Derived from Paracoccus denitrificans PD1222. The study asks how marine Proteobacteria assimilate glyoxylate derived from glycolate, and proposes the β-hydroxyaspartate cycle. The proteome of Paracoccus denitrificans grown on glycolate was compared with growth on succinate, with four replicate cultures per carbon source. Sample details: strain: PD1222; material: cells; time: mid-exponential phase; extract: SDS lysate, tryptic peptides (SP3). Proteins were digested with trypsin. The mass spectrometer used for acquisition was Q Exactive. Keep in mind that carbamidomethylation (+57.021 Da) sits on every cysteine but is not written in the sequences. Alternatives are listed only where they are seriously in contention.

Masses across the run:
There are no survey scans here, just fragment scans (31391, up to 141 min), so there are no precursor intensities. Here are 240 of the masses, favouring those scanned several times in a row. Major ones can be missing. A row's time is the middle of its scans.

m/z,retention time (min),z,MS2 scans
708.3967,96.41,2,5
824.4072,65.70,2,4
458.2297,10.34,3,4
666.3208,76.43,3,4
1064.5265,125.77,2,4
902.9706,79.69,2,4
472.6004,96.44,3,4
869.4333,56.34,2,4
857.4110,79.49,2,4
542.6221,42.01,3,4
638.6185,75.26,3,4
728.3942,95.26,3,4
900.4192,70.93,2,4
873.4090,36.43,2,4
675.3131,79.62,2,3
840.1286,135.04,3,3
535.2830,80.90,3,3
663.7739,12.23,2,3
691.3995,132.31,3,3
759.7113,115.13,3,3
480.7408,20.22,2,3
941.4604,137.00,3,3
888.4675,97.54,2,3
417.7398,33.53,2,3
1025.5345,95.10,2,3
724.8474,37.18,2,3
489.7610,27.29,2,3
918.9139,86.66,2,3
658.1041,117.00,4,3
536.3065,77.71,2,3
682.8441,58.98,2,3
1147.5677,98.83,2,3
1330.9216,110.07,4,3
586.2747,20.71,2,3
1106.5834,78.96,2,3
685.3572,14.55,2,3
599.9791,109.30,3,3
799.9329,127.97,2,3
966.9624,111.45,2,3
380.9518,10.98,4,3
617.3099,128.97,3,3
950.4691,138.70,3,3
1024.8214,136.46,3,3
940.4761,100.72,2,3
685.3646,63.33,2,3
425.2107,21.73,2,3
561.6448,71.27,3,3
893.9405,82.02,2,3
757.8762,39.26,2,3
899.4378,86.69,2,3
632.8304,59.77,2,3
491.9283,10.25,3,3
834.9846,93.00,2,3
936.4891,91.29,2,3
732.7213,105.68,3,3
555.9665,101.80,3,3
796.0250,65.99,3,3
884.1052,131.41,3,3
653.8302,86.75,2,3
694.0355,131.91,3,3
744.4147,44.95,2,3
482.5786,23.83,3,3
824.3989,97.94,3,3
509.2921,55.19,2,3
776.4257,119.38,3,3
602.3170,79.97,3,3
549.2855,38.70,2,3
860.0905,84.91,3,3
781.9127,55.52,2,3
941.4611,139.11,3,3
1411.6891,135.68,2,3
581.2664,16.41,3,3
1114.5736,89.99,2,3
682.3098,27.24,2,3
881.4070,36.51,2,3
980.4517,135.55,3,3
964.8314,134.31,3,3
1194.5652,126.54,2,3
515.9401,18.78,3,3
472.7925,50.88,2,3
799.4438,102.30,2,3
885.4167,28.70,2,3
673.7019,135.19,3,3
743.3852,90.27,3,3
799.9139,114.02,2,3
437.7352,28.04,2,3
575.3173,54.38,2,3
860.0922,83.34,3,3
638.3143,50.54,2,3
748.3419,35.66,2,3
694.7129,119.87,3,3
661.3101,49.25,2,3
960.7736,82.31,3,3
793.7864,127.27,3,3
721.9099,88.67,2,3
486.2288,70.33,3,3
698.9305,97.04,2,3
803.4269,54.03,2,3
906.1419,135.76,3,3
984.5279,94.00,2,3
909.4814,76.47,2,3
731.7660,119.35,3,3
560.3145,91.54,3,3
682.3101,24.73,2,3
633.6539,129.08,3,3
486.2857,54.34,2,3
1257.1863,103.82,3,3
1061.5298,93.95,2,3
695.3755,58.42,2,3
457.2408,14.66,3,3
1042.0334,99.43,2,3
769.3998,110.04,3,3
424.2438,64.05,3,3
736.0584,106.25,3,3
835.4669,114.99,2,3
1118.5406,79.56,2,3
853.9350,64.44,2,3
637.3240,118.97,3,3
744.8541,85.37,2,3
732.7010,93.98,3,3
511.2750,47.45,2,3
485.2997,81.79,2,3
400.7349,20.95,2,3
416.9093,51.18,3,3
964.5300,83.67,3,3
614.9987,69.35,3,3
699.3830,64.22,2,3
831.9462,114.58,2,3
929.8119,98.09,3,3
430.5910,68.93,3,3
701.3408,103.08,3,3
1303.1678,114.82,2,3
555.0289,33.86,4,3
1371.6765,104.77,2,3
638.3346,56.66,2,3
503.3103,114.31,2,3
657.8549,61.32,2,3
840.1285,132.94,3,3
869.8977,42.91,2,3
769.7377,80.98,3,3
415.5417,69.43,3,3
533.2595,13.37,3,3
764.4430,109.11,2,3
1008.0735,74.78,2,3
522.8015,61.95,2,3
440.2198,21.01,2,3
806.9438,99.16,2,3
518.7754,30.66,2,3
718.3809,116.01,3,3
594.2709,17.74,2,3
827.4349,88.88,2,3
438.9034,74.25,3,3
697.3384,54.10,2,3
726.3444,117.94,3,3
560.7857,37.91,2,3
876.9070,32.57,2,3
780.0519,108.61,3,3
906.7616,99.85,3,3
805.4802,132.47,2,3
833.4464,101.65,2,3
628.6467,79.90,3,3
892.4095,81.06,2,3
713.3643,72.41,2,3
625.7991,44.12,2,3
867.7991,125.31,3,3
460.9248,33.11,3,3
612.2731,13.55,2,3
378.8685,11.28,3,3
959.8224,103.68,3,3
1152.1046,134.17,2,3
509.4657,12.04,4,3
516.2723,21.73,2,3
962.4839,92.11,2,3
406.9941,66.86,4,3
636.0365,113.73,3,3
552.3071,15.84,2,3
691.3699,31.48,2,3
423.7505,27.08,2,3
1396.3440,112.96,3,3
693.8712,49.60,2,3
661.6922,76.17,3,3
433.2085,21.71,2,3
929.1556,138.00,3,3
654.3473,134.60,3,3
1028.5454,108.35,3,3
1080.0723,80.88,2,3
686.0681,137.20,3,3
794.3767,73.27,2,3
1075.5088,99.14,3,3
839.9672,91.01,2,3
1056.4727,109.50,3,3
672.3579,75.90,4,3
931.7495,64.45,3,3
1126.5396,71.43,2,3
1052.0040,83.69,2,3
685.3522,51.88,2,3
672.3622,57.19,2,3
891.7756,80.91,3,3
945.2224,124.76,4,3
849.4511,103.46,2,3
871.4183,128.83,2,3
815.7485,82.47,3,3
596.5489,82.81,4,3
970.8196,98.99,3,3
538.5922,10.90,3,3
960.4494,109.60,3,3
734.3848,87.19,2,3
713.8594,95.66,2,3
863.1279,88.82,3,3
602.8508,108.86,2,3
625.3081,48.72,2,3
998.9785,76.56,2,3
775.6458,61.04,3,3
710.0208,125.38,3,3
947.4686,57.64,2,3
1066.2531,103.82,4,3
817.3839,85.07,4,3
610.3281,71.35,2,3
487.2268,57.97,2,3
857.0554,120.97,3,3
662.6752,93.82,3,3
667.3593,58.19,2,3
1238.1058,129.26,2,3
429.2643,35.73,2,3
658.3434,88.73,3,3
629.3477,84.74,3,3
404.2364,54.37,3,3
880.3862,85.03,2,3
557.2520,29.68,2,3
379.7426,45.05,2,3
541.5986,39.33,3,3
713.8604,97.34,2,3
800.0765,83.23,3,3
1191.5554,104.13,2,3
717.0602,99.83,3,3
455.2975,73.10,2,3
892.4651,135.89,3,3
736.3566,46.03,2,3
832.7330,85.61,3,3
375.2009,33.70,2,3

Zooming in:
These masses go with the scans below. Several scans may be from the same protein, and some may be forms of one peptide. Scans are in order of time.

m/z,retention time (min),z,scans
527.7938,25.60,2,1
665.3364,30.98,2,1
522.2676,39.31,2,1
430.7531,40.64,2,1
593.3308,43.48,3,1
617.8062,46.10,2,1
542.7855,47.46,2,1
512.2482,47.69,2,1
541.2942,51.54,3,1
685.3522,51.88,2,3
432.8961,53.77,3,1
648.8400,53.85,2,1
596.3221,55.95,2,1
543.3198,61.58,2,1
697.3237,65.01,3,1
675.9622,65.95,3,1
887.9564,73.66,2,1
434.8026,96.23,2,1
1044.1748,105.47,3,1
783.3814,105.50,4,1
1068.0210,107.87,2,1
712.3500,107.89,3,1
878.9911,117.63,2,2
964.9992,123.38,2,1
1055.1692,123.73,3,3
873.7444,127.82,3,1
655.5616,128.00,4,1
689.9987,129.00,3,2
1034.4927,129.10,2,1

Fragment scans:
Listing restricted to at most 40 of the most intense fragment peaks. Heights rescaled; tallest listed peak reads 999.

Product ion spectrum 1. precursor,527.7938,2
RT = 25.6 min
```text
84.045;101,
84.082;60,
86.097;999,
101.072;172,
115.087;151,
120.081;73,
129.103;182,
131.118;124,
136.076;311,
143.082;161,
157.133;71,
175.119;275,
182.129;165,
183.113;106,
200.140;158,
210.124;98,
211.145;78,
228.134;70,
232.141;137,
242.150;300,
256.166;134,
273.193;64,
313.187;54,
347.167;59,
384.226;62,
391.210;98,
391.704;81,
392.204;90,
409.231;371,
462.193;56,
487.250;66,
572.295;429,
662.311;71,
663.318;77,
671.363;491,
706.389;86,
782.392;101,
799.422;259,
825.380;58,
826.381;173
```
Proposed peptide: AALQVYPHR
Match confidence: 99%
Other candidates: none
Assigned peaks:
mz,ion
84.05,imm(Q-NH3)
86.10,imm(L/I)
101.07,imm(Q)
115.09,a2
136.08,imm(Y)
143.08,b2
175.12,y1
242.15,int(LQ)
256.17,b3
313.19,int(ALQ)
384.23,b4
391.70,y6-NH3 2+
392.20,y3-NH3
409.23,y3
572.30,y4
671.36,y5
782.39,y6-NH3
799.42,y6
Probably mixed in: QVYSIDDGR, 2+, precursor 526.75. Ions: b2 228.13, y2 232.14, y3 347.17, y4 462.19, y6 662.31, y7 825.38

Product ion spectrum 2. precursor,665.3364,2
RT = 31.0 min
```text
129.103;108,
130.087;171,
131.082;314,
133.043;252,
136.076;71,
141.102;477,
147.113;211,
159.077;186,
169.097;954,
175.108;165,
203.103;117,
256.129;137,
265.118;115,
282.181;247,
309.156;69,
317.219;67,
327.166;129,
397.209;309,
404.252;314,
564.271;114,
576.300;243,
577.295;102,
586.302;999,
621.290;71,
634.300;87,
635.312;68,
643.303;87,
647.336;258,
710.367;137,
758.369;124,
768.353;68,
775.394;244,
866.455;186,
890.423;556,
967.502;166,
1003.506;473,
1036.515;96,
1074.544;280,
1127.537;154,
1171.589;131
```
Proposed peptide: SAPALDQAGDSGIK
Match confidence: 99%
Other candidates: none
Assigned peaks:
mz,ion
129.10,y1-H2O
130.09,y1-NH3
131.08,a2
141.10,int(AP-CO)
147.11,y1
159.08,b2
169.10,int(AP)
256.13,b3
282.18,int(PAL)
309.16,b4-H2O
317.22,y3
327.17,b4
397.21,int(PALD)
404.25,y4
576.30,y6
577.30,y12-H2O 2+
586.30,y12 2+
647.34,y7
758.37,y8-NH3
775.39,y8
890.42,y9
1003.51,y10
1074.54,y11
1171.59,y12
Probably mixed in: TTCTGVEMFRK, 2+, precursor 665.32. Ions: b2 203.10, y5 710.37, y7 866.46, y8 967.50, y9 1127.54

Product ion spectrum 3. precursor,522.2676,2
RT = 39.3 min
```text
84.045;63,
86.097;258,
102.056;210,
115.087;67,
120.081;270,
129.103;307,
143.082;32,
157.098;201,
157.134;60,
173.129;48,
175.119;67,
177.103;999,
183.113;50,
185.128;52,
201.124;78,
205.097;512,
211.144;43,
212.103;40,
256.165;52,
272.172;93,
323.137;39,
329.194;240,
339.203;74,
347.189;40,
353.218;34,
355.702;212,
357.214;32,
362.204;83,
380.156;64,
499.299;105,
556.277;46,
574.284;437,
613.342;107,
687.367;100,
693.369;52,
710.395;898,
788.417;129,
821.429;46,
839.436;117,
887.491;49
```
Proposed peptide: GFEPNGLGPR
Match confidence: 99%
Other candidates: none
Assigned peaks:
mz,ion
84.05,imm(E-H2O)
86.10,imm(L/I)
102.06,imm(E)
120.08,imm(F)
175.12,y1
177.10,a2
205.10,b2
212.10,int(PN)
272.17,y2
329.19,y3
347.19,y7-NH3 2+
355.70,y7 2+
499.30,y5
613.34,y6
693.37,y7-NH3
710.40,y7
821.43,y8-H2O
839.44,y8

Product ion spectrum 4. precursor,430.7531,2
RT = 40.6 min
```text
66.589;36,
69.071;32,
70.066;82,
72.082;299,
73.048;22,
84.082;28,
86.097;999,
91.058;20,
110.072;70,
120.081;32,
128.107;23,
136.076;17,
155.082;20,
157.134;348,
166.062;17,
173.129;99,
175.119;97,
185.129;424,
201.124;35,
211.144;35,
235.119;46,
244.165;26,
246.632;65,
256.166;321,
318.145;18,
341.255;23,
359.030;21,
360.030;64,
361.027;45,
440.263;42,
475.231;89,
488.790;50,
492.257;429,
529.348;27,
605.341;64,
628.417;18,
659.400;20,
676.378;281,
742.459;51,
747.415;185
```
Proposed peptide: IAALPGYR
Match confidence: 99%
Other candidates: none
Assigned peaks:
mz,ion
70.07,imm(P)
86.10,imm(L/I)
136.08,imm(Y)
155.08,int(PG)
157.13,a2
175.12,y1
185.13,b2
211.14,int(LP)
246.63,y4 2+
256.17,b3
318.15,int(PGY)
475.23,y4-NH3
492.26,y4
605.34,y5
676.38,y6
747.42,y7

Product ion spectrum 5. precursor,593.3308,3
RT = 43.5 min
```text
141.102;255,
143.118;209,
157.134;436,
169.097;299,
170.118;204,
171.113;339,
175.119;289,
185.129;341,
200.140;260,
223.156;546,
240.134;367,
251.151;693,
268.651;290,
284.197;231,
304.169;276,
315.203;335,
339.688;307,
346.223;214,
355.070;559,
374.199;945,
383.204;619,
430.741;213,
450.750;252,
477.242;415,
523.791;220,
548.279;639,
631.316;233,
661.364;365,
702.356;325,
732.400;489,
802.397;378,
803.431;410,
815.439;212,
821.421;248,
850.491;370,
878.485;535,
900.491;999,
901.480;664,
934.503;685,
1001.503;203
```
Proposed peptide: RIEHAASLPAALASAGSR
Match confidence: 90%
Other candidates: none
Assigned peaks:
mz,ion
141.10,int(PA-CO)
169.10,int(PA)
175.12,y1
240.13,int(PAA)
268.65,b4 2+
304.17,b5 2+
339.69,b6 2+
374.20,b7-H2O 2+
383.20,b7 2+
430.74,b8-H2O 2+
450.75,y10 2+
477.24,y5
523.79,b10 2+
548.28,y6
661.36,y7
732.40,y8
803.43,y9
850.49,a8
878.49,b8
900.49,y10
Probably mixed in: LAGELADAVNGR, 2+, precursor 593.32. Ions: b2 185.13, y6 631.32, y7 702.36, y8 815.44, y10 1001.50

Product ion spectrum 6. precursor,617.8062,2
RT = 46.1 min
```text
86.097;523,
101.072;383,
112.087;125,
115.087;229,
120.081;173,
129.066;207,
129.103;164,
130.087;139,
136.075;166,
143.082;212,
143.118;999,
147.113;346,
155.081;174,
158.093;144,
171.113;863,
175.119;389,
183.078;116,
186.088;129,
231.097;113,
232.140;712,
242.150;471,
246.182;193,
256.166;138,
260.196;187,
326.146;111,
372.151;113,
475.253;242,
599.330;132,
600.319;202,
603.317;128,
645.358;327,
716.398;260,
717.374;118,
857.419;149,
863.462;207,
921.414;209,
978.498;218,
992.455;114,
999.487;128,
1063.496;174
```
Proposed peptide: AGQDFAGLGGDVK
Match confidence: 99%
Other candidates: none
Assigned peaks:
mz,ion
86.10,imm(L/I)
101.07,a2
120.08,imm(F)
129.07,b2
129.10,y1-H2O
130.09,y1-NH3
147.11,y1
246.18,y2
372.15,b4
475.25,y5
645.36,y7
716.40,y8
863.46,y9
978.50,y10
Probably mixed in: AVAAGMNPM[Oxidation]DLK, 2+, precursor 617.30. Ions: b2 171.11, b3 242.15, y2 260.20, y8 921.41, y9 992.46, y10 1063.50

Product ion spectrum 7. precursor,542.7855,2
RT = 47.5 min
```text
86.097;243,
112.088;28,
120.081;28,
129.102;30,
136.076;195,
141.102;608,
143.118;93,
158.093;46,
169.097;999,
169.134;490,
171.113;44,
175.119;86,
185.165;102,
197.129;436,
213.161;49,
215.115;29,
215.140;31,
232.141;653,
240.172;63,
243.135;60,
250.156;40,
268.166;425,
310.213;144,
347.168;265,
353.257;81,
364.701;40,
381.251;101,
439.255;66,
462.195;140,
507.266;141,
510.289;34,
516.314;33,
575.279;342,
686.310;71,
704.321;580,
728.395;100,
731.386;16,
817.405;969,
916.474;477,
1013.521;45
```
Proposed peptide: APVLELDDGR
Match confidence: 99%
Other candidates: none
Assigned peaks:
mz,ion
86.10,imm(L/I)
112.09,imm(R-NH3)
141.10,a2
158.09,y1-NH3
169.10,b2
169.13,int(PV-CO)
175.12,y1
185.17,int(VL-CO)
197.13,int(PV)
213.16,int(VL)
215.12,y2-NH3
215.14,int(LE-CO)
232.14,y2
240.17,a3
243.14,int(LE)
250.16,b3-H2O
268.17,b3
310.21,int(PVL)
347.17,y3
353.26,a4
381.25,b4
439.26,int(PVLE)
462.20,y4
507.27,y9 2+
510.29,b5
575.28,y5
686.31,y6-H2O
704.32,y6
817.41,y7
916.47,y8
1013.52,y9

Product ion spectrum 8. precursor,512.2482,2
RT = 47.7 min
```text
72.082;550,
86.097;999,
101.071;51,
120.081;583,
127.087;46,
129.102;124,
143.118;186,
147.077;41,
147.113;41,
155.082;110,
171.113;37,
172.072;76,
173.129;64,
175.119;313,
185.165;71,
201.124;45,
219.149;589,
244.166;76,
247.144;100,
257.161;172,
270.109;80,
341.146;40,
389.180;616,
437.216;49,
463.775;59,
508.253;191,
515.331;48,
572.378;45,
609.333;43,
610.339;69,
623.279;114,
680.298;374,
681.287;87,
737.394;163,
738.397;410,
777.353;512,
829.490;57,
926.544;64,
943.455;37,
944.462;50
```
Proposed peptide: FVPGDAFDR
Match confidence: 99%
Other candidates: none
Assigned peaks:
mz,ion
72.08,imm(V)
120.08,imm(F)
127.09,int(PG-CO)
155.08,int(PG)
175.12,y1
219.15,a2
247.14,b2
270.11,int(PGD)
341.15,int(PGDA)
389.18,y7 2+
437.22,y3
508.25,y4
623.28,y5
680.30,y6
777.35,y7

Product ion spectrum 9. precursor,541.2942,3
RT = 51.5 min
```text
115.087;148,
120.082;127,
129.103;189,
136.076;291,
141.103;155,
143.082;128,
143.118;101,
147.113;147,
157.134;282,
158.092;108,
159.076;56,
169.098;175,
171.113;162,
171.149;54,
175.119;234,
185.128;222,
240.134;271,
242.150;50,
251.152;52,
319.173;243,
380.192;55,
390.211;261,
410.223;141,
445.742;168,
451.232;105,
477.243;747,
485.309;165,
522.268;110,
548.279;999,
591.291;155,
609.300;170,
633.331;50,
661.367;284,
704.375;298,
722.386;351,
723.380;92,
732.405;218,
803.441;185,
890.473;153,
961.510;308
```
Against scan 5, the neutral mass is about 156.11 Da lighter. Recurring here: scan 5's y1, y5, y6, y7, y8 and y9. Shifted by that mass, divided by the ion's charge: that scan's b8 to 722.39 (b7 here), b10 2+ to 445.74 (b9 2+ here).
Proposed peptide: IEHAASLPAALASAGSR
Match confidence: 99%
Other candidates: none
Assigned peaks:
mz,ion
115.09,int(AA-CO)
141.10,int(PA-CO)
143.08,int(AA)
157.13,int(AL-CO)
158.09,y1-NH3
159.08,int(AS)
169.10,int(PA)
175.12,y1
185.13,int(AL)
240.13,int(PAA)
319.17,y3
380.19,b3
390.21,y4
410.22,b8 2+
445.74,b9 2+
451.23,b4
477.24,y5
522.27,b5
548.28,y6
591.29,b6-H2O
609.30,b6
661.37,y7
704.38,b7-H2O
722.39,b7
732.41,y8
803.44,y9
890.47,b9
961.51,b10

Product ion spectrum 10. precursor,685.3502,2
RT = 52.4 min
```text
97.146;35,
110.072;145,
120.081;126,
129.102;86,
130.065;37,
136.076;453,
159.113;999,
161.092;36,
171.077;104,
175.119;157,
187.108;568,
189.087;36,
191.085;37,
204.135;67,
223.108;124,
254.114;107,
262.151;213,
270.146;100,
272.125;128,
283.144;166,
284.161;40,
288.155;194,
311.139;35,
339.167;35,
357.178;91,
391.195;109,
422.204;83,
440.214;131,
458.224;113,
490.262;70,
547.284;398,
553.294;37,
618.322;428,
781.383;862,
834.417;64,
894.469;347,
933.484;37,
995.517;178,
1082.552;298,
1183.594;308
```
Proposed peptide: SVTSTLYAGVESR
Match confidence: 99%
Other candidates: none
Assigned peaks:
mz,ion
136.08,imm(Y)
159.11,a2
161.09,int(TS-CO)
171.08,int(TS-H2O)
175.12,y1
187.11,b2
189.09,int(TS)
262.15,y2
270.15,b3-H2O
288.16,b3
357.18,b4-H2O
391.20,y3
458.22,b5-H2O
490.26,y4
547.28,y5
618.32,y6
781.38,y7
894.47,y8
995.52,y9
1082.55,y10
1183.59,y11

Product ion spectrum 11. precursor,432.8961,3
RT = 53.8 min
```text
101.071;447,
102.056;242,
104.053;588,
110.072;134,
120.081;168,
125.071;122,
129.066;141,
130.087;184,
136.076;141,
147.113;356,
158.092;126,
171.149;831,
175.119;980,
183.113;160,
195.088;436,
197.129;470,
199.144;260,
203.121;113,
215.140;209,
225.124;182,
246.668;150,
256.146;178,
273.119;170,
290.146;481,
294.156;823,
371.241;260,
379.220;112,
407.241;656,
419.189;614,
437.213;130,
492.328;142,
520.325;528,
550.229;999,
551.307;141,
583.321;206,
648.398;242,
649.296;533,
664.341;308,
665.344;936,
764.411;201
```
Proposed peptide: GHVLLQVMEDR
Match confidence: 99%
Other candidates: none
Assigned peaks:
mz,ion
101.07,imm(Q)
102.06,imm(E)
104.05,imm(M)
110.07,imm(H)
158.09,y1-NH3
175.12,y1
195.09,b2
273.12,y2-NH3
290.15,y2
294.16,b3
407.24,b4
419.19,y3
437.21,y7-NH3 2+
492.33,a5
520.33,b5
550.23,y4
649.30,y5

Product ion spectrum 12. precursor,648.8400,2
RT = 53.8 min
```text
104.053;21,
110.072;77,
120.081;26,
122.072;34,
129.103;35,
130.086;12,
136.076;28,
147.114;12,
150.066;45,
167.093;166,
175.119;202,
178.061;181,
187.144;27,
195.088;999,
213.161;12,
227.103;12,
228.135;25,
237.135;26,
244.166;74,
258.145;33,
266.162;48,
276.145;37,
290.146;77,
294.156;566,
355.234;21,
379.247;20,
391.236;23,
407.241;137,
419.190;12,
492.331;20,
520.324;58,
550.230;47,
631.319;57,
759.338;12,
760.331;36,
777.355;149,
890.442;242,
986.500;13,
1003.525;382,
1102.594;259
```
The same neutral mass as scan 11, in a different charge state and at about the same time. Recurring here: scan 11's b2, b3, b4, b5, y1, y2, y3 and y4.
Proposed peptide: GHVLLQVMEDR
Match confidence: 99%
Other candidates: none
Assigned peaks:
mz,ion
104.05,imm(M)
110.07,imm(H)
167.09,a2
175.12,y1
195.09,b2
213.16,int(VL)
228.14,int(QV)
237.14,int(HV)
266.16,a3
276.15,b3-H2O
290.15,y2
294.16,b3
355.23,int(LLQ)
379.25,a4
407.24,b4
419.19,y3
492.33,a5
520.32,b5
550.23,y4
760.33,y6-NH3
777.36,y6
890.44,y7
986.50,y8-NH3
1003.53,y8
1102.59,y9

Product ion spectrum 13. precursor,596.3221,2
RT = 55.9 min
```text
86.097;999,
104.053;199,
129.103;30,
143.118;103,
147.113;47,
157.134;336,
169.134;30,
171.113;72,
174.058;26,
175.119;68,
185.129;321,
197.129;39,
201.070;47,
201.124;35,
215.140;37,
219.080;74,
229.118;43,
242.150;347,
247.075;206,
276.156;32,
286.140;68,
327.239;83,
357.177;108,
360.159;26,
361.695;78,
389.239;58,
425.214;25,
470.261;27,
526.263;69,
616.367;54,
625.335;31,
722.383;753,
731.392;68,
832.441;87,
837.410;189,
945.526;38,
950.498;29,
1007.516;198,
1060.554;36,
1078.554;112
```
Proposed peptide: IAGLDPVTSYR
Match confidence: 99%
Other candidates: none
Assigned peaks:
mz,ion
86.10,imm(L/I)
143.12,int(GL-CO)
157.13,a2
169.13,int(PV-CO)
171.11,int(GL)
175.12,y1
185.13,b2
197.13,int(PV)
201.12,int(VT)
229.12,int(LD)
242.15,b3
286.14,int(GLD)
357.18,int(AGLD)
361.70,y6 2+
425.21,y3
470.26,b5
526.26,y4
625.34,y5
722.38,y6
837.41,y7
950.50,y8
1007.52,y9
1078.55,y10

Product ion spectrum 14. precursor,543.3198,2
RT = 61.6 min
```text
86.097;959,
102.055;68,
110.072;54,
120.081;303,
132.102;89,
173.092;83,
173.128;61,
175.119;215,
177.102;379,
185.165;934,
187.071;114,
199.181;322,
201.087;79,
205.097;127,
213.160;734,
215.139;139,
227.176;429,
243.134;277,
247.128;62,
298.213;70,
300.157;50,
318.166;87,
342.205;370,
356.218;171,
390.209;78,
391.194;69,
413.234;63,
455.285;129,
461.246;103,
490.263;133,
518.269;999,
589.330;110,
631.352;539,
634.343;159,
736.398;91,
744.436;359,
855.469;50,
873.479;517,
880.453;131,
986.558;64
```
Proposed peptide: VLELLGATNR
Match confidence: 99%
Other candidates: none
Assigned peaks:
mz,ion
86.10,imm(L/I)
102.06,imm(E)
173.09,int(AT)
175.12,y1
185.17,a2
199.18,int(LL-CO)
213.16,b2
215.14,int(LE-CO)
227.18,int(LL)
243.13,int(LE)
342.21,b3
356.22,int(LEL)
390.21,y3
455.29,b4
461.25,y4
518.27,y5
631.35,y6
744.44,y7
855.47,y8-H2O
873.48,y8
986.56,y9
Probably mixed in: GFGSFVVTDR, 2+, precursor 542.78. Ions: b2 205.10, y3 391.19, y4 490.26, y5 589.33, y6 736.40, y8 880.45

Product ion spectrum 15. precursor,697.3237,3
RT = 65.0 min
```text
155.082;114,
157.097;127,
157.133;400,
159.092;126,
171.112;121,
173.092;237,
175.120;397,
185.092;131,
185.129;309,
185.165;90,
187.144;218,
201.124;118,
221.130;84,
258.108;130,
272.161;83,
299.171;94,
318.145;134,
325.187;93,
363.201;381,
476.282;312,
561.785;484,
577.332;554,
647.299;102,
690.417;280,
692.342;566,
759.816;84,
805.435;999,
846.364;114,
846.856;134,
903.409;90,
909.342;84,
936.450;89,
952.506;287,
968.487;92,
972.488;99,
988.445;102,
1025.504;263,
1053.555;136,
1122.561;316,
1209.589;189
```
Proposed peptide: KEDYDEEQTFDLTISTR
Match confidence: 99%
Other candidates: none
Assigned peaks:
mz,ion
175.12,y1
363.20,y3
476.28,y4
577.33,y5
690.42,y6
805.44,y7
909.34,b7
952.51,y8
1053.56,y9

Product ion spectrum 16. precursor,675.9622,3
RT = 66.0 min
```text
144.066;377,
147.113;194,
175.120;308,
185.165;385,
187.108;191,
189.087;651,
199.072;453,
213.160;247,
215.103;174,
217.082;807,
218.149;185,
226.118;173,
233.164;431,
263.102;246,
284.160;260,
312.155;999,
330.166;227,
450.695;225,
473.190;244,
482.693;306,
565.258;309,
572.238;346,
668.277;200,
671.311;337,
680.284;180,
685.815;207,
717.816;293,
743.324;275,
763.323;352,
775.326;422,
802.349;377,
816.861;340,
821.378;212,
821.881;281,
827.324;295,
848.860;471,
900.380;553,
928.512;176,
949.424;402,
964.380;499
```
Proposed peptide: DTLFDVEEIHM[Oxidation]DSESSR
Match confidence: 99%
Other candidates: none
Assigned peaks:
mz,ion
175.12,y1
187.11,int(DV-CO)
189.09,a2
199.07,b2-H2O
215.10,int(DV)
217.08,b2
263.10,int(FD)
312.16,b3-H2O
330.17,b3
450.70,y8-CH4SO 2+
473.19,int(DVEE)
482.69,y8 2+
565.26,y5
668.28,y11 2+
680.28,y6
685.82,y12-CH4SO 2+
717.82,y12 2+
743.32,y13-CH4SO 2+
763.32,y7-CH4SO
775.33,y13 2+
816.86,y14-CH4SO 2+
827.32,y7
848.86,y14 2+
900.38,y8-CH4SO
949.42,b8
964.38,y8

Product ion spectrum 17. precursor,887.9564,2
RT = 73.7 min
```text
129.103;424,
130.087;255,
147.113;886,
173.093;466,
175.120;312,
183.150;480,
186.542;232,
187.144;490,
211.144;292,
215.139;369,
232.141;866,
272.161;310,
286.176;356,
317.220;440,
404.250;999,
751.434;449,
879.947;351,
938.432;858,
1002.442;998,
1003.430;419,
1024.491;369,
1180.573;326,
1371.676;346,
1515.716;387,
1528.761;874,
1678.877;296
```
Proposed peptide: PLLDRPGCDLSFSGLK
Match confidence: 90%
Other candidates: none
Assigned peaks:
mz,ion
129.10,y1-H2O
130.09,y1-NH3
147.11,y1
183.15,a2
211.14,b2
317.22,y3
404.25,y4
751.43,y7
1024.49,b9
1180.57,y11
1371.68,b12
1515.72,b14

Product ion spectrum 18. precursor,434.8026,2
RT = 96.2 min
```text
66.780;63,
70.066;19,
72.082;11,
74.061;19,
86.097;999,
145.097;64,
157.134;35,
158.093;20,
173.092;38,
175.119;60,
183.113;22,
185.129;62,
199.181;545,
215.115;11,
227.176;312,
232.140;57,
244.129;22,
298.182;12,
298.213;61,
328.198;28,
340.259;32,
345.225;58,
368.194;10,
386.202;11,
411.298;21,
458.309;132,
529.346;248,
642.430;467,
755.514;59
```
Proposed peptide: LLLALLGR
Match confidence: 99%
Other candidates: none
Assigned peaks:
mz,ion
86.10,imm(L/I)
157.13,int(LA-CO)
158.09,y1-NH3
175.12,y1
185.13,int(LA)
199.18,a2
215.12,y2-NH3
227.18,b2
232.14,y2
298.21,int(LLA)
328.20,y3-NH3
340.26,b3
345.23,y3
411.30,b4
458.31,y4
529.35,y5
642.43,y6
755.51,y7

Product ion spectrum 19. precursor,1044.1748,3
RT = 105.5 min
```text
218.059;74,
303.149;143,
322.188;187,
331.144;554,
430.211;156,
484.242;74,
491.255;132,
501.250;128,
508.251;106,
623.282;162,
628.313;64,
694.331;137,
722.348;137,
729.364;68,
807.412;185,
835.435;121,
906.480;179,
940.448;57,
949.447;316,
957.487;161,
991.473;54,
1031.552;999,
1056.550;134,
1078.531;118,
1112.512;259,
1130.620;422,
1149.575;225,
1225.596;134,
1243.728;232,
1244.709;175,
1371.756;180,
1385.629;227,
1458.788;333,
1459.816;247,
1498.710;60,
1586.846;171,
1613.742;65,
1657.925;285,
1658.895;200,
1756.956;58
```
Proposed peptide: LAAHDWLVGDAPSLADICLYGYTHTAGSR
Match confidence: 99%
Other candidates: none
Assigned peaks:
mz,ion
484.24,int(PSLAD)
491.26,y5
508.25,b5
628.31,y6
694.33,b6
729.36,y7
807.41,b7
906.48,b8
949.45,y9
991.47,y18 2+
1078.53,b10
1112.51,y10
1149.58,b11
1225.60,y11
1385.63,y12
1498.71,y13
1613.74,y14

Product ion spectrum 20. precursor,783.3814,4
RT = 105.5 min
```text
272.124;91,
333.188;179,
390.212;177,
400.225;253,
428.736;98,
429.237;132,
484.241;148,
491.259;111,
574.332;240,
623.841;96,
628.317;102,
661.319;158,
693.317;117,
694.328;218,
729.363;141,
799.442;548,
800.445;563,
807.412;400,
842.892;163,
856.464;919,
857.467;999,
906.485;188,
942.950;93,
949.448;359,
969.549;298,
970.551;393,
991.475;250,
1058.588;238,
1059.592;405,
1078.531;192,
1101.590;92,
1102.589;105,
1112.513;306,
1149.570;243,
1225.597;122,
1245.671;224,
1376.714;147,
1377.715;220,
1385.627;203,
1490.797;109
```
Same neutral mass as scan 19, at another charge and at about the same time. The peaks in common include scan 19's y5, y6, y7, y9, y10, y11, y12 and y18 2+.
Proposed peptide: LAAHDWLVGDAPSLADICLYGYTHTAGSR
Match confidence: 99%
Other candidates: none
Assigned peaks:
mz,ion
272.12,int(VGD)
390.21,y4
484.24,int(PSLAD)
491.26,y5
628.32,y6
661.32,y18 3+
693.32,y12 2+
694.33,b6
729.36,y7
807.41,b7
842.89,y15 2+
906.49,b8
942.95,y17 2+
949.45,y9
991.48,y18 2+
1078.53,b10
1112.51,y10
1149.57,b11
1225.60,y11
1385.63,y12
Probably mixed in: KPGLVVTAYEWMIGPQGAIGTR, 3+, precursor 782.09. Ions: y3 333.19, y6 574.33, y8 799.44, y9 856.46, y10 969.55, b10 1058.59

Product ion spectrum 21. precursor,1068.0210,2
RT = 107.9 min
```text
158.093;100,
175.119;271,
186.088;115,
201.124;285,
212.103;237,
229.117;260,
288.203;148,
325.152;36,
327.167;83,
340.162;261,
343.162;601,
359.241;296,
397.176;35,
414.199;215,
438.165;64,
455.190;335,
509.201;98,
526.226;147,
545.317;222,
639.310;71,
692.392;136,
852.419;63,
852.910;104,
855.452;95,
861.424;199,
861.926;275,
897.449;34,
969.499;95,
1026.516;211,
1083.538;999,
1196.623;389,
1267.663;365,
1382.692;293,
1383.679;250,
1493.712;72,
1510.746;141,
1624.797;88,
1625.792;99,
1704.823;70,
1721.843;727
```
Proposed peptide: DLNAPNQDALGGNYFWALR
Match confidence: 99%
Other candidates: none
Assigned peaks:
mz,ion
158.09,y1-NH3
175.12,y1
186.09,int(NA)
201.12,a2
212.10,int(PN)
229.12,b2
288.20,y2
325.15,b3-H2O
340.16,int(PNQ)
343.16,b3
359.24,y3
397.18,b4-NH3
414.20,b4
455.19,int(PNQD)
526.23,int(PNQDA)
545.32,y4
639.31,int(PNQDAL)
692.39,y5
852.42,y15-H2O 2+
852.91,y15-NH3 2+
855.45,y6
861.42,y15 2+
861.93,y15 2+ 13C
969.50,y7
1026.52,y8
1083.54,y9
1196.62,y10
1267.66,y11
1382.69,y12
1493.71,y13-NH3
1510.75,y13
1624.80,y14
1625.79,y14 13C
1704.82,y15-NH3
1721.84,y15

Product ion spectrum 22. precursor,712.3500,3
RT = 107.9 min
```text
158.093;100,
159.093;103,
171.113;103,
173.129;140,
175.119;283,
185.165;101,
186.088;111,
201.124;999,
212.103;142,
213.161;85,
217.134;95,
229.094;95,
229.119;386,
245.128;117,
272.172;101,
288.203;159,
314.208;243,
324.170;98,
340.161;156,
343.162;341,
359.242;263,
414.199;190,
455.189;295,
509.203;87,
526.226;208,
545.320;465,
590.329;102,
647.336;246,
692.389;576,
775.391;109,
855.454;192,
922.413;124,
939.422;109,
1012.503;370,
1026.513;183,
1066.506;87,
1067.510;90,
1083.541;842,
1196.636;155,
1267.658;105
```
The same neutral mass as scan 21, in a different charge state and at about the same time. Recurring here: that scan's y2, y3, y4, y5, y6, y8, y9 and y11.
Proposed peptide: DLNAPNQDALGGNYFWALR
Match confidence: 99%
Other candidates: none
Assigned peaks:
mz,ion
158.09,y1-NH3
159.09,imm(W)
171.11,int(LG)
175.12,y1
186.09,int(NA)
201.12,a2
212.10,int(PN)
229.09,int(GGN)
229.12,b2
288.20,y2
340.16,int(PNQ)
343.16,b3
359.24,y3
414.20,b4
455.19,int(PNQD)
526.23,int(PNQDA)
545.32,y4
692.39,y5
855.45,y6
939.42,b9
1026.51,y8
1066.51,y9-NH3
1067.51,y9-NH3 13C
1083.54,y9
1267.66,y11

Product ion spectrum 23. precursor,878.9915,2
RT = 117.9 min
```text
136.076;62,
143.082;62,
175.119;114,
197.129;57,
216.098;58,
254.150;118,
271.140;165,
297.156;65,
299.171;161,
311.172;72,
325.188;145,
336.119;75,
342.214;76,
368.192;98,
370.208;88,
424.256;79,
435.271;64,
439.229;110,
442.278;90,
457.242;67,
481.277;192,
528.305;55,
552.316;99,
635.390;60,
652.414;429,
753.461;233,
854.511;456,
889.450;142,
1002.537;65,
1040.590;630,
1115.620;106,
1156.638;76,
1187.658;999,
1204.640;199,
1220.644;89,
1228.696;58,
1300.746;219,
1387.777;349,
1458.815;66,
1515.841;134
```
Proposed peptide: AAVGASIFWTTPIGPLR
Match confidence: 99%
Other candidates: none
Assigned peaks:
mz,ion
143.08,b2
175.12,y1
216.10,int(GAS)
299.17,b4
342.21,a5
370.21,b5
439.23,b6-H2O
442.28,y4
457.24,b6
552.32,b7-H2O
635.39,y6-NH3
652.41,y6
753.46,y7
854.51,y8
1040.59,y9
1187.66,y10
1300.75,y11
1387.78,y12
1458.82,y13
1515.84,y14

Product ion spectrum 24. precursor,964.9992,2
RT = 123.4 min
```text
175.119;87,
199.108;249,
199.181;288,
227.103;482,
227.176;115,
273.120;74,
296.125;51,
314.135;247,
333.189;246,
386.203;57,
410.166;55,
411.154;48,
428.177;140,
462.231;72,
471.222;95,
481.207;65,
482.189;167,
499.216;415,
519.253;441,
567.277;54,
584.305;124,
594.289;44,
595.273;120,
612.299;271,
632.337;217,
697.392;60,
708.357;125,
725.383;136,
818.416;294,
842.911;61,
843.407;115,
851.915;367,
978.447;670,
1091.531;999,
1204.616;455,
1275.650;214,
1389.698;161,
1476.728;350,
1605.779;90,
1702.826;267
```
Proposed peptide: LLPESNAILCWLGEGTR
Match confidence: 99%
Other candidates: none
Assigned peaks:
mz,ion
175.12,y1
199.11,int(PE-CO)
199.18,a2
227.10,int(PE)
227.18,b2
273.12,int(SNA)
296.13,int(PES-H2O)
314.14,int(PES)
333.19,y3
386.20,int(SNAI)
428.18,int(PESN)
462.23,y4
499.22,int(PESNA)
519.25,y5
612.30,int(PESNAI)
632.34,y6
697.39,a7
708.36,b7-NH3
725.38,b7
818.42,y7
842.91,y15-H2O 2+
843.41,y15-NH3 2+
851.92,y15 2+
978.45,y8
1091.53,y9
1204.62,y10
1275.65,y11
1389.70,y12
1476.73,y13
1605.78,y14
1702.83,y15

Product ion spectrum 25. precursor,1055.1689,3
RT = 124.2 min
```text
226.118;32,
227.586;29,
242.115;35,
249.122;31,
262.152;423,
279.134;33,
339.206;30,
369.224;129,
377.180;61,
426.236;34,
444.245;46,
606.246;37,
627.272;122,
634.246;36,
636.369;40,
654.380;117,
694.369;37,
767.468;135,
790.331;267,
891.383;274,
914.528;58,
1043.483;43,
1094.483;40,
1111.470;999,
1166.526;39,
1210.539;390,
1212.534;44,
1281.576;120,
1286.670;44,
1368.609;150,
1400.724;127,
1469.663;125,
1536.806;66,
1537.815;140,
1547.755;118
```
Proposed peptide: LVGSSPILFDEQGGFFTSAVGYTYSYDSR
Match confidence: 99%
Other candidates: none
Assigned peaks:
mz,ion
249.12,int(FT)
262.15,y2
339.21,b4-H2O
377.18,y3
426.24,b5-H2O
444.25,b5
627.27,y5
636.37,b7-H2O
654.38,b7
767.47,b8
790.33,y6
891.38,y7
914.53,b9
1111.47,y9
1210.54,y10
1281.58,y11
1286.67,b12
1368.61,y12
1400.72,b14
1469.66,y13
1547.76,b15

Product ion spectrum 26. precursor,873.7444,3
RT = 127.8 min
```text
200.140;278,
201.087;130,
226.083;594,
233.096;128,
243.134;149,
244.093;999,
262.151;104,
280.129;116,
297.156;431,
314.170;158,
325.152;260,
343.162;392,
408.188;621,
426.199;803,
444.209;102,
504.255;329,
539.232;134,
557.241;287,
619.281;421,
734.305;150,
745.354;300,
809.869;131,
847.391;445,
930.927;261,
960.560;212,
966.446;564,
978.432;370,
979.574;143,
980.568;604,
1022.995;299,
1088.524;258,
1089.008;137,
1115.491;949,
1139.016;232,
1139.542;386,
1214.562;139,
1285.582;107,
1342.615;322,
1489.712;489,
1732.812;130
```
Proposed peptide: ENVTMLAELEFGAVHMLDDQNSR
Match confidence: 99%
Other candidates: none
Assigned peaks:
mz,ion
201.09,int(AE)
226.08,b2-H2O
233.10,int(TM)
243.13,int(EL)
244.09,b2
262.15,y2
314.17,int(LAE)
325.15,b3-H2O
343.16,b3
426.20,b4-H2O
444.21,b4
504.26,y4
557.24,b5-H2O
619.28,y5
734.31,y6
745.35,y13 2+
809.87,y14 2+
847.39,y7
930.93,y16 2+
966.45,y17 2+
978.43,y8
1023.00,y18 2+
1088.52,y19 2+
1115.49,y9
1214.56,y10
1285.58,y11
1342.62,y12

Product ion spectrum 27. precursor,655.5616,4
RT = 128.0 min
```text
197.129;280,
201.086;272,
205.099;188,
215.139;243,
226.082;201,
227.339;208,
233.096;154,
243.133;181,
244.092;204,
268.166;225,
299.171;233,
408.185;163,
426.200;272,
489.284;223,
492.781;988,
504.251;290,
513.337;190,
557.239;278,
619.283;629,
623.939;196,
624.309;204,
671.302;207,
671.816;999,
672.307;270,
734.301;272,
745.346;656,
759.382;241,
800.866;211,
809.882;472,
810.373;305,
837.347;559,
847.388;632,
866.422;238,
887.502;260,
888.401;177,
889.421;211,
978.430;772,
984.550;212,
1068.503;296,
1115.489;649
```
The same neutral mass as scan 26, in a different charge state and at about the same time. Shared peaks include that scan's y4, y5, y6, y7, y8, y9, y13 2+ and y14 2+.
Proposed peptide: ENVTMLAELEFGAVHMLDDQNSR
Match confidence: 99%
Other candidates: none
Assigned peaks:
mz,ion
201.09,int(AE)
205.10,int(FG)
215.14,int(EL-CO)
226.08,b2-H2O
233.10,int(TM)
243.13,int(EL)
244.09,b2
426.20,b4-H2O
504.25,y4
557.24,b5-H2O
619.28,y5
671.30,b6-NH3
671.82,y12 2+
734.30,y6
745.35,y13 2+
759.38,b7
800.87,y14-H2O 2+
809.88,y14 2+
847.39,y7
866.42,y15 2+
888.40,b8
978.43,y8
1115.49,y9

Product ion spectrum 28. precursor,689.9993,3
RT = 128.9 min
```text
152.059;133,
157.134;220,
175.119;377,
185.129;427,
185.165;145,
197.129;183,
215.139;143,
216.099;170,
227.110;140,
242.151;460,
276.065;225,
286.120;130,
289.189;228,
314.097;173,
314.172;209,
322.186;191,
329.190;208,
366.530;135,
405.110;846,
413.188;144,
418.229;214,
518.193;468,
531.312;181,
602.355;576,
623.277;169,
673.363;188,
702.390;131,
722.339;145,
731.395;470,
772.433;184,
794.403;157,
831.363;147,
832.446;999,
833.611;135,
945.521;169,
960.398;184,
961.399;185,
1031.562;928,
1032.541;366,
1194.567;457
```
Proposed peptide: DCEIVDVEYLTEALEAAK
Match confidence: 99%
Other candidates: none
Assigned peaks:
mz,ion
157.13,int(AL-CO)
185.13,int(AL)
197.13,int(LT-H2O)
215.14,int(LT)
276.07,b2
289.19,y3
314.17,int(VDV)
405.11,b3
418.23,y4
518.19,b4
531.31,y5
602.36,y6
731.40,y7
831.36,b7
832.45,y8
945.52,y9
960.40,b8
961.40,b8 13C

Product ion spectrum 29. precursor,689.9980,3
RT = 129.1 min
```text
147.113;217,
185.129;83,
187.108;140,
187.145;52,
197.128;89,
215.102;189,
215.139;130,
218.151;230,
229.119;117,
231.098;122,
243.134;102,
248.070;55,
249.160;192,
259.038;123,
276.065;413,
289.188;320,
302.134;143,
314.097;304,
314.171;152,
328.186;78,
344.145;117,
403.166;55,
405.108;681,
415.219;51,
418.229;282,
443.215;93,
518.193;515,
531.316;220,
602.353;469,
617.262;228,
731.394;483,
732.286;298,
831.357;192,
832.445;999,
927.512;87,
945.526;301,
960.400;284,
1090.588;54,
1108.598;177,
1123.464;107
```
The same precursor as scan 28 and at about the same time. Recurring here: scan 28's b8, y3, y4, y5, y6, y7, y8 and y9.
Proposed peptide: DCEIVDVEYLTEALEAAK
Match confidence: 99%
Other candidates: none
Assigned peaks:
mz,ion
147.11,y1
185.13,int(AL)
187.11,int(VD-CO)
187.15,int(LT-CO)
197.13,int(LT-H2O)
215.10,int(VD)
215.14,int(LT)
218.15,y2
229.12,int(VE)
231.10,int(TE)
243.13,int(EI)
248.07,a2
276.07,b2
289.19,y3
302.13,int(TEA)
314.17,int(VDV)
328.19,int(IVD)
344.15,int(DVE)
403.17,int(CEI)
405.11,b3
415.22,int(LTEA)
418.23,y4
443.22,int(VDVE)
518.19,b4
531.32,y5
602.35,y6
617.26,b5
731.39,y7
732.29,b6
831.36,b7
832.45,y8
927.51,y9-H2O
945.53,y9
960.40,b8
1090.59,y10-H2O
1108.60,y10
1123.46,b9

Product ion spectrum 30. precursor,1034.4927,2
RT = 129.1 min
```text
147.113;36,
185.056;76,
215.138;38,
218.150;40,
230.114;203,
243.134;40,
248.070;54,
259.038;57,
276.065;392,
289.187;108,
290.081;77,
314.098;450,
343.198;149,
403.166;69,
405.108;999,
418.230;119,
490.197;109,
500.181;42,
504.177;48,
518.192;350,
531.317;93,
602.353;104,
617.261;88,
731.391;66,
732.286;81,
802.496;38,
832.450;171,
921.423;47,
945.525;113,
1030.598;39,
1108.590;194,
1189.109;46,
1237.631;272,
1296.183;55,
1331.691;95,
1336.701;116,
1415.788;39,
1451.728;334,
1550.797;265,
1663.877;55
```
Same neutral mass as scan 29, in a different charge state and at about the same time. Recurring here: scan 29's y3, y4, y5, y6, y7, y8, y9 and y10.
Proposed peptide: DCEIVDVEYLTEALEAAK
Match confidence: 99%
Other candidates: none
Assigned peaks:
mz,ion
147.11,y1
215.14,int(LT)
218.15,y2
243.13,int(EI)
248.07,a2
276.07,b2
289.19,y3
290.08,int(CE)
403.17,int(CEI)
405.11,b3
418.23,y4
490.20,a4
500.18,b4-H2O
518.19,b4
531.32,y5
602.35,y6
617.26,b5
731.39,y7
732.29,b6
832.45,y8
945.53,y9
1108.59,y10
1237.63,y11
1336.70,y12
1451.73,y13
1550.80,y14
1663.88,y15

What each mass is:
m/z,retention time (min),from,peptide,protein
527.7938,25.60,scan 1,AALQVYPHR,"Glutathione S-transferase, C-terminal domain (A1B841)"
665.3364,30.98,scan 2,SAPALDQAGDSGIK,Biopolymer transport protein ExbB (A1AZZ5)
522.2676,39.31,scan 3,GFEPNGLGPR,bamA
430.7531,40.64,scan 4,IAALPGYR,"Glutathione S-transferase, C-terminal domain (A1B841)"
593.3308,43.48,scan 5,RIEHAASLPAALASAGSR,Biopolymer transport protein ExbB (A1AZZ5)
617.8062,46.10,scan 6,AGQDFAGLGGDVK,bamA
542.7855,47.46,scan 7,APVLELDDGR,"Glutathione S-transferase, C-terminal domain (A1B841)"
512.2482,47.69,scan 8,FVPGDAFDR,"Glutathione S-transferase, C-terminal domain (A1B841)"
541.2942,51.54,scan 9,IEHAASLPAALASAGSR,Biopolymer transport protein ExbB (A1AZZ5)
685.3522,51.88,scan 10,SVTSTLYAGVESR,bamA
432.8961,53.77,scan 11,GHVLLQVMEDR,"Glutathione S-transferase, C-terminal domain (A1B841)"
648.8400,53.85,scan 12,GHVLLQVMEDR,"Glutathione S-transferase, C-terminal domain (A1B841)"
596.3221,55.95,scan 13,IAGLDPVTSYR,bamA
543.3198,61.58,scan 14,VLELLGATNR,Biopolymer transport protein ExbB (A1AZZ5)
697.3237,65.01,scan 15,KEDYDEEQTFDLTISTR,bamA
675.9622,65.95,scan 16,DTLFDVEEIHM[Oxidation]DSESSR,bamA
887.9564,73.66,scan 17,PLLDRPGCDLSFSGLK,tsaD
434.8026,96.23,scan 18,LLLALLGR,"Glutathione S-transferase, C-terminal domain (A1B841)"
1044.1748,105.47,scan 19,LAAHDWLVGDAPSLADICLYGYTHTAGSR,"Glutathione S-transferase, C-terminal domain (A1B841)"
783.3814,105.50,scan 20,LAAHDWLVGDAPSLADICLYGYTHTAGSR,"Glutathione S-transferase, C-terminal domain (A1B841)"
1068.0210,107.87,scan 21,DLNAPNQDALGGNYFWALR,bamA
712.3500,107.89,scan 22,DLNAPNQDALGGNYFWALR,bamA
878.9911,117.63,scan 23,AAVGASIFWTTPIGPLR,bamA
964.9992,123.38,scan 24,LLPESNAILCWLGEGTR,"Glutathione S-transferase, C-terminal domain (A1B841)"
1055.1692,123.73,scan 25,LVGSSPILFDEQGGFFTSAVGYTYSYDSR,bamA
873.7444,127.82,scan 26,ENVTMLAELEFGAVHMLDDQNSR,bamA
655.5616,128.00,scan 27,ENVTMLAELEFGAVHMLDDQNSR,bamA
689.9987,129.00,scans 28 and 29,DCEIVDVEYLTEALEAAK,"Glutathione S-transferase, C-terminal domain (A1B841)"
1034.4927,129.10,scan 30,DCEIVDVEYLTEALEAAK,"Glutathione S-transferase, C-terminal domain (A1B841)"

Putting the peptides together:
- Scans 1, 4, 7, 8, 11, 12, 18, 19, 20, 24, 28, 29 and 30: 9 peptides of Glutathione S-transferase, C-terminal domain (Pden_3618, A1B841). These scans cover residues 17-42, 52-87, 109-117, 133-172 and 190-197 of its 201 residues.
- Scans 2, 5, 9 and 14: 4 peptides of Biopolymer transport protein ExbB (Pden_0727, A1AZZ5). These scans cover residues 240-249, 256-273 and 291-304 of its 431 residues.
- Scans 3, 6, 10, 13, 15, 16, 21, 22, 23, 25, 26 and 27: 10 peptides of Outer membrane protein assembly factor BamA (bamA, A1B971). These scans cover residues 537-593, 596-621, 625-647, 660-688, 740-756 and 765-781 of its 782 residues.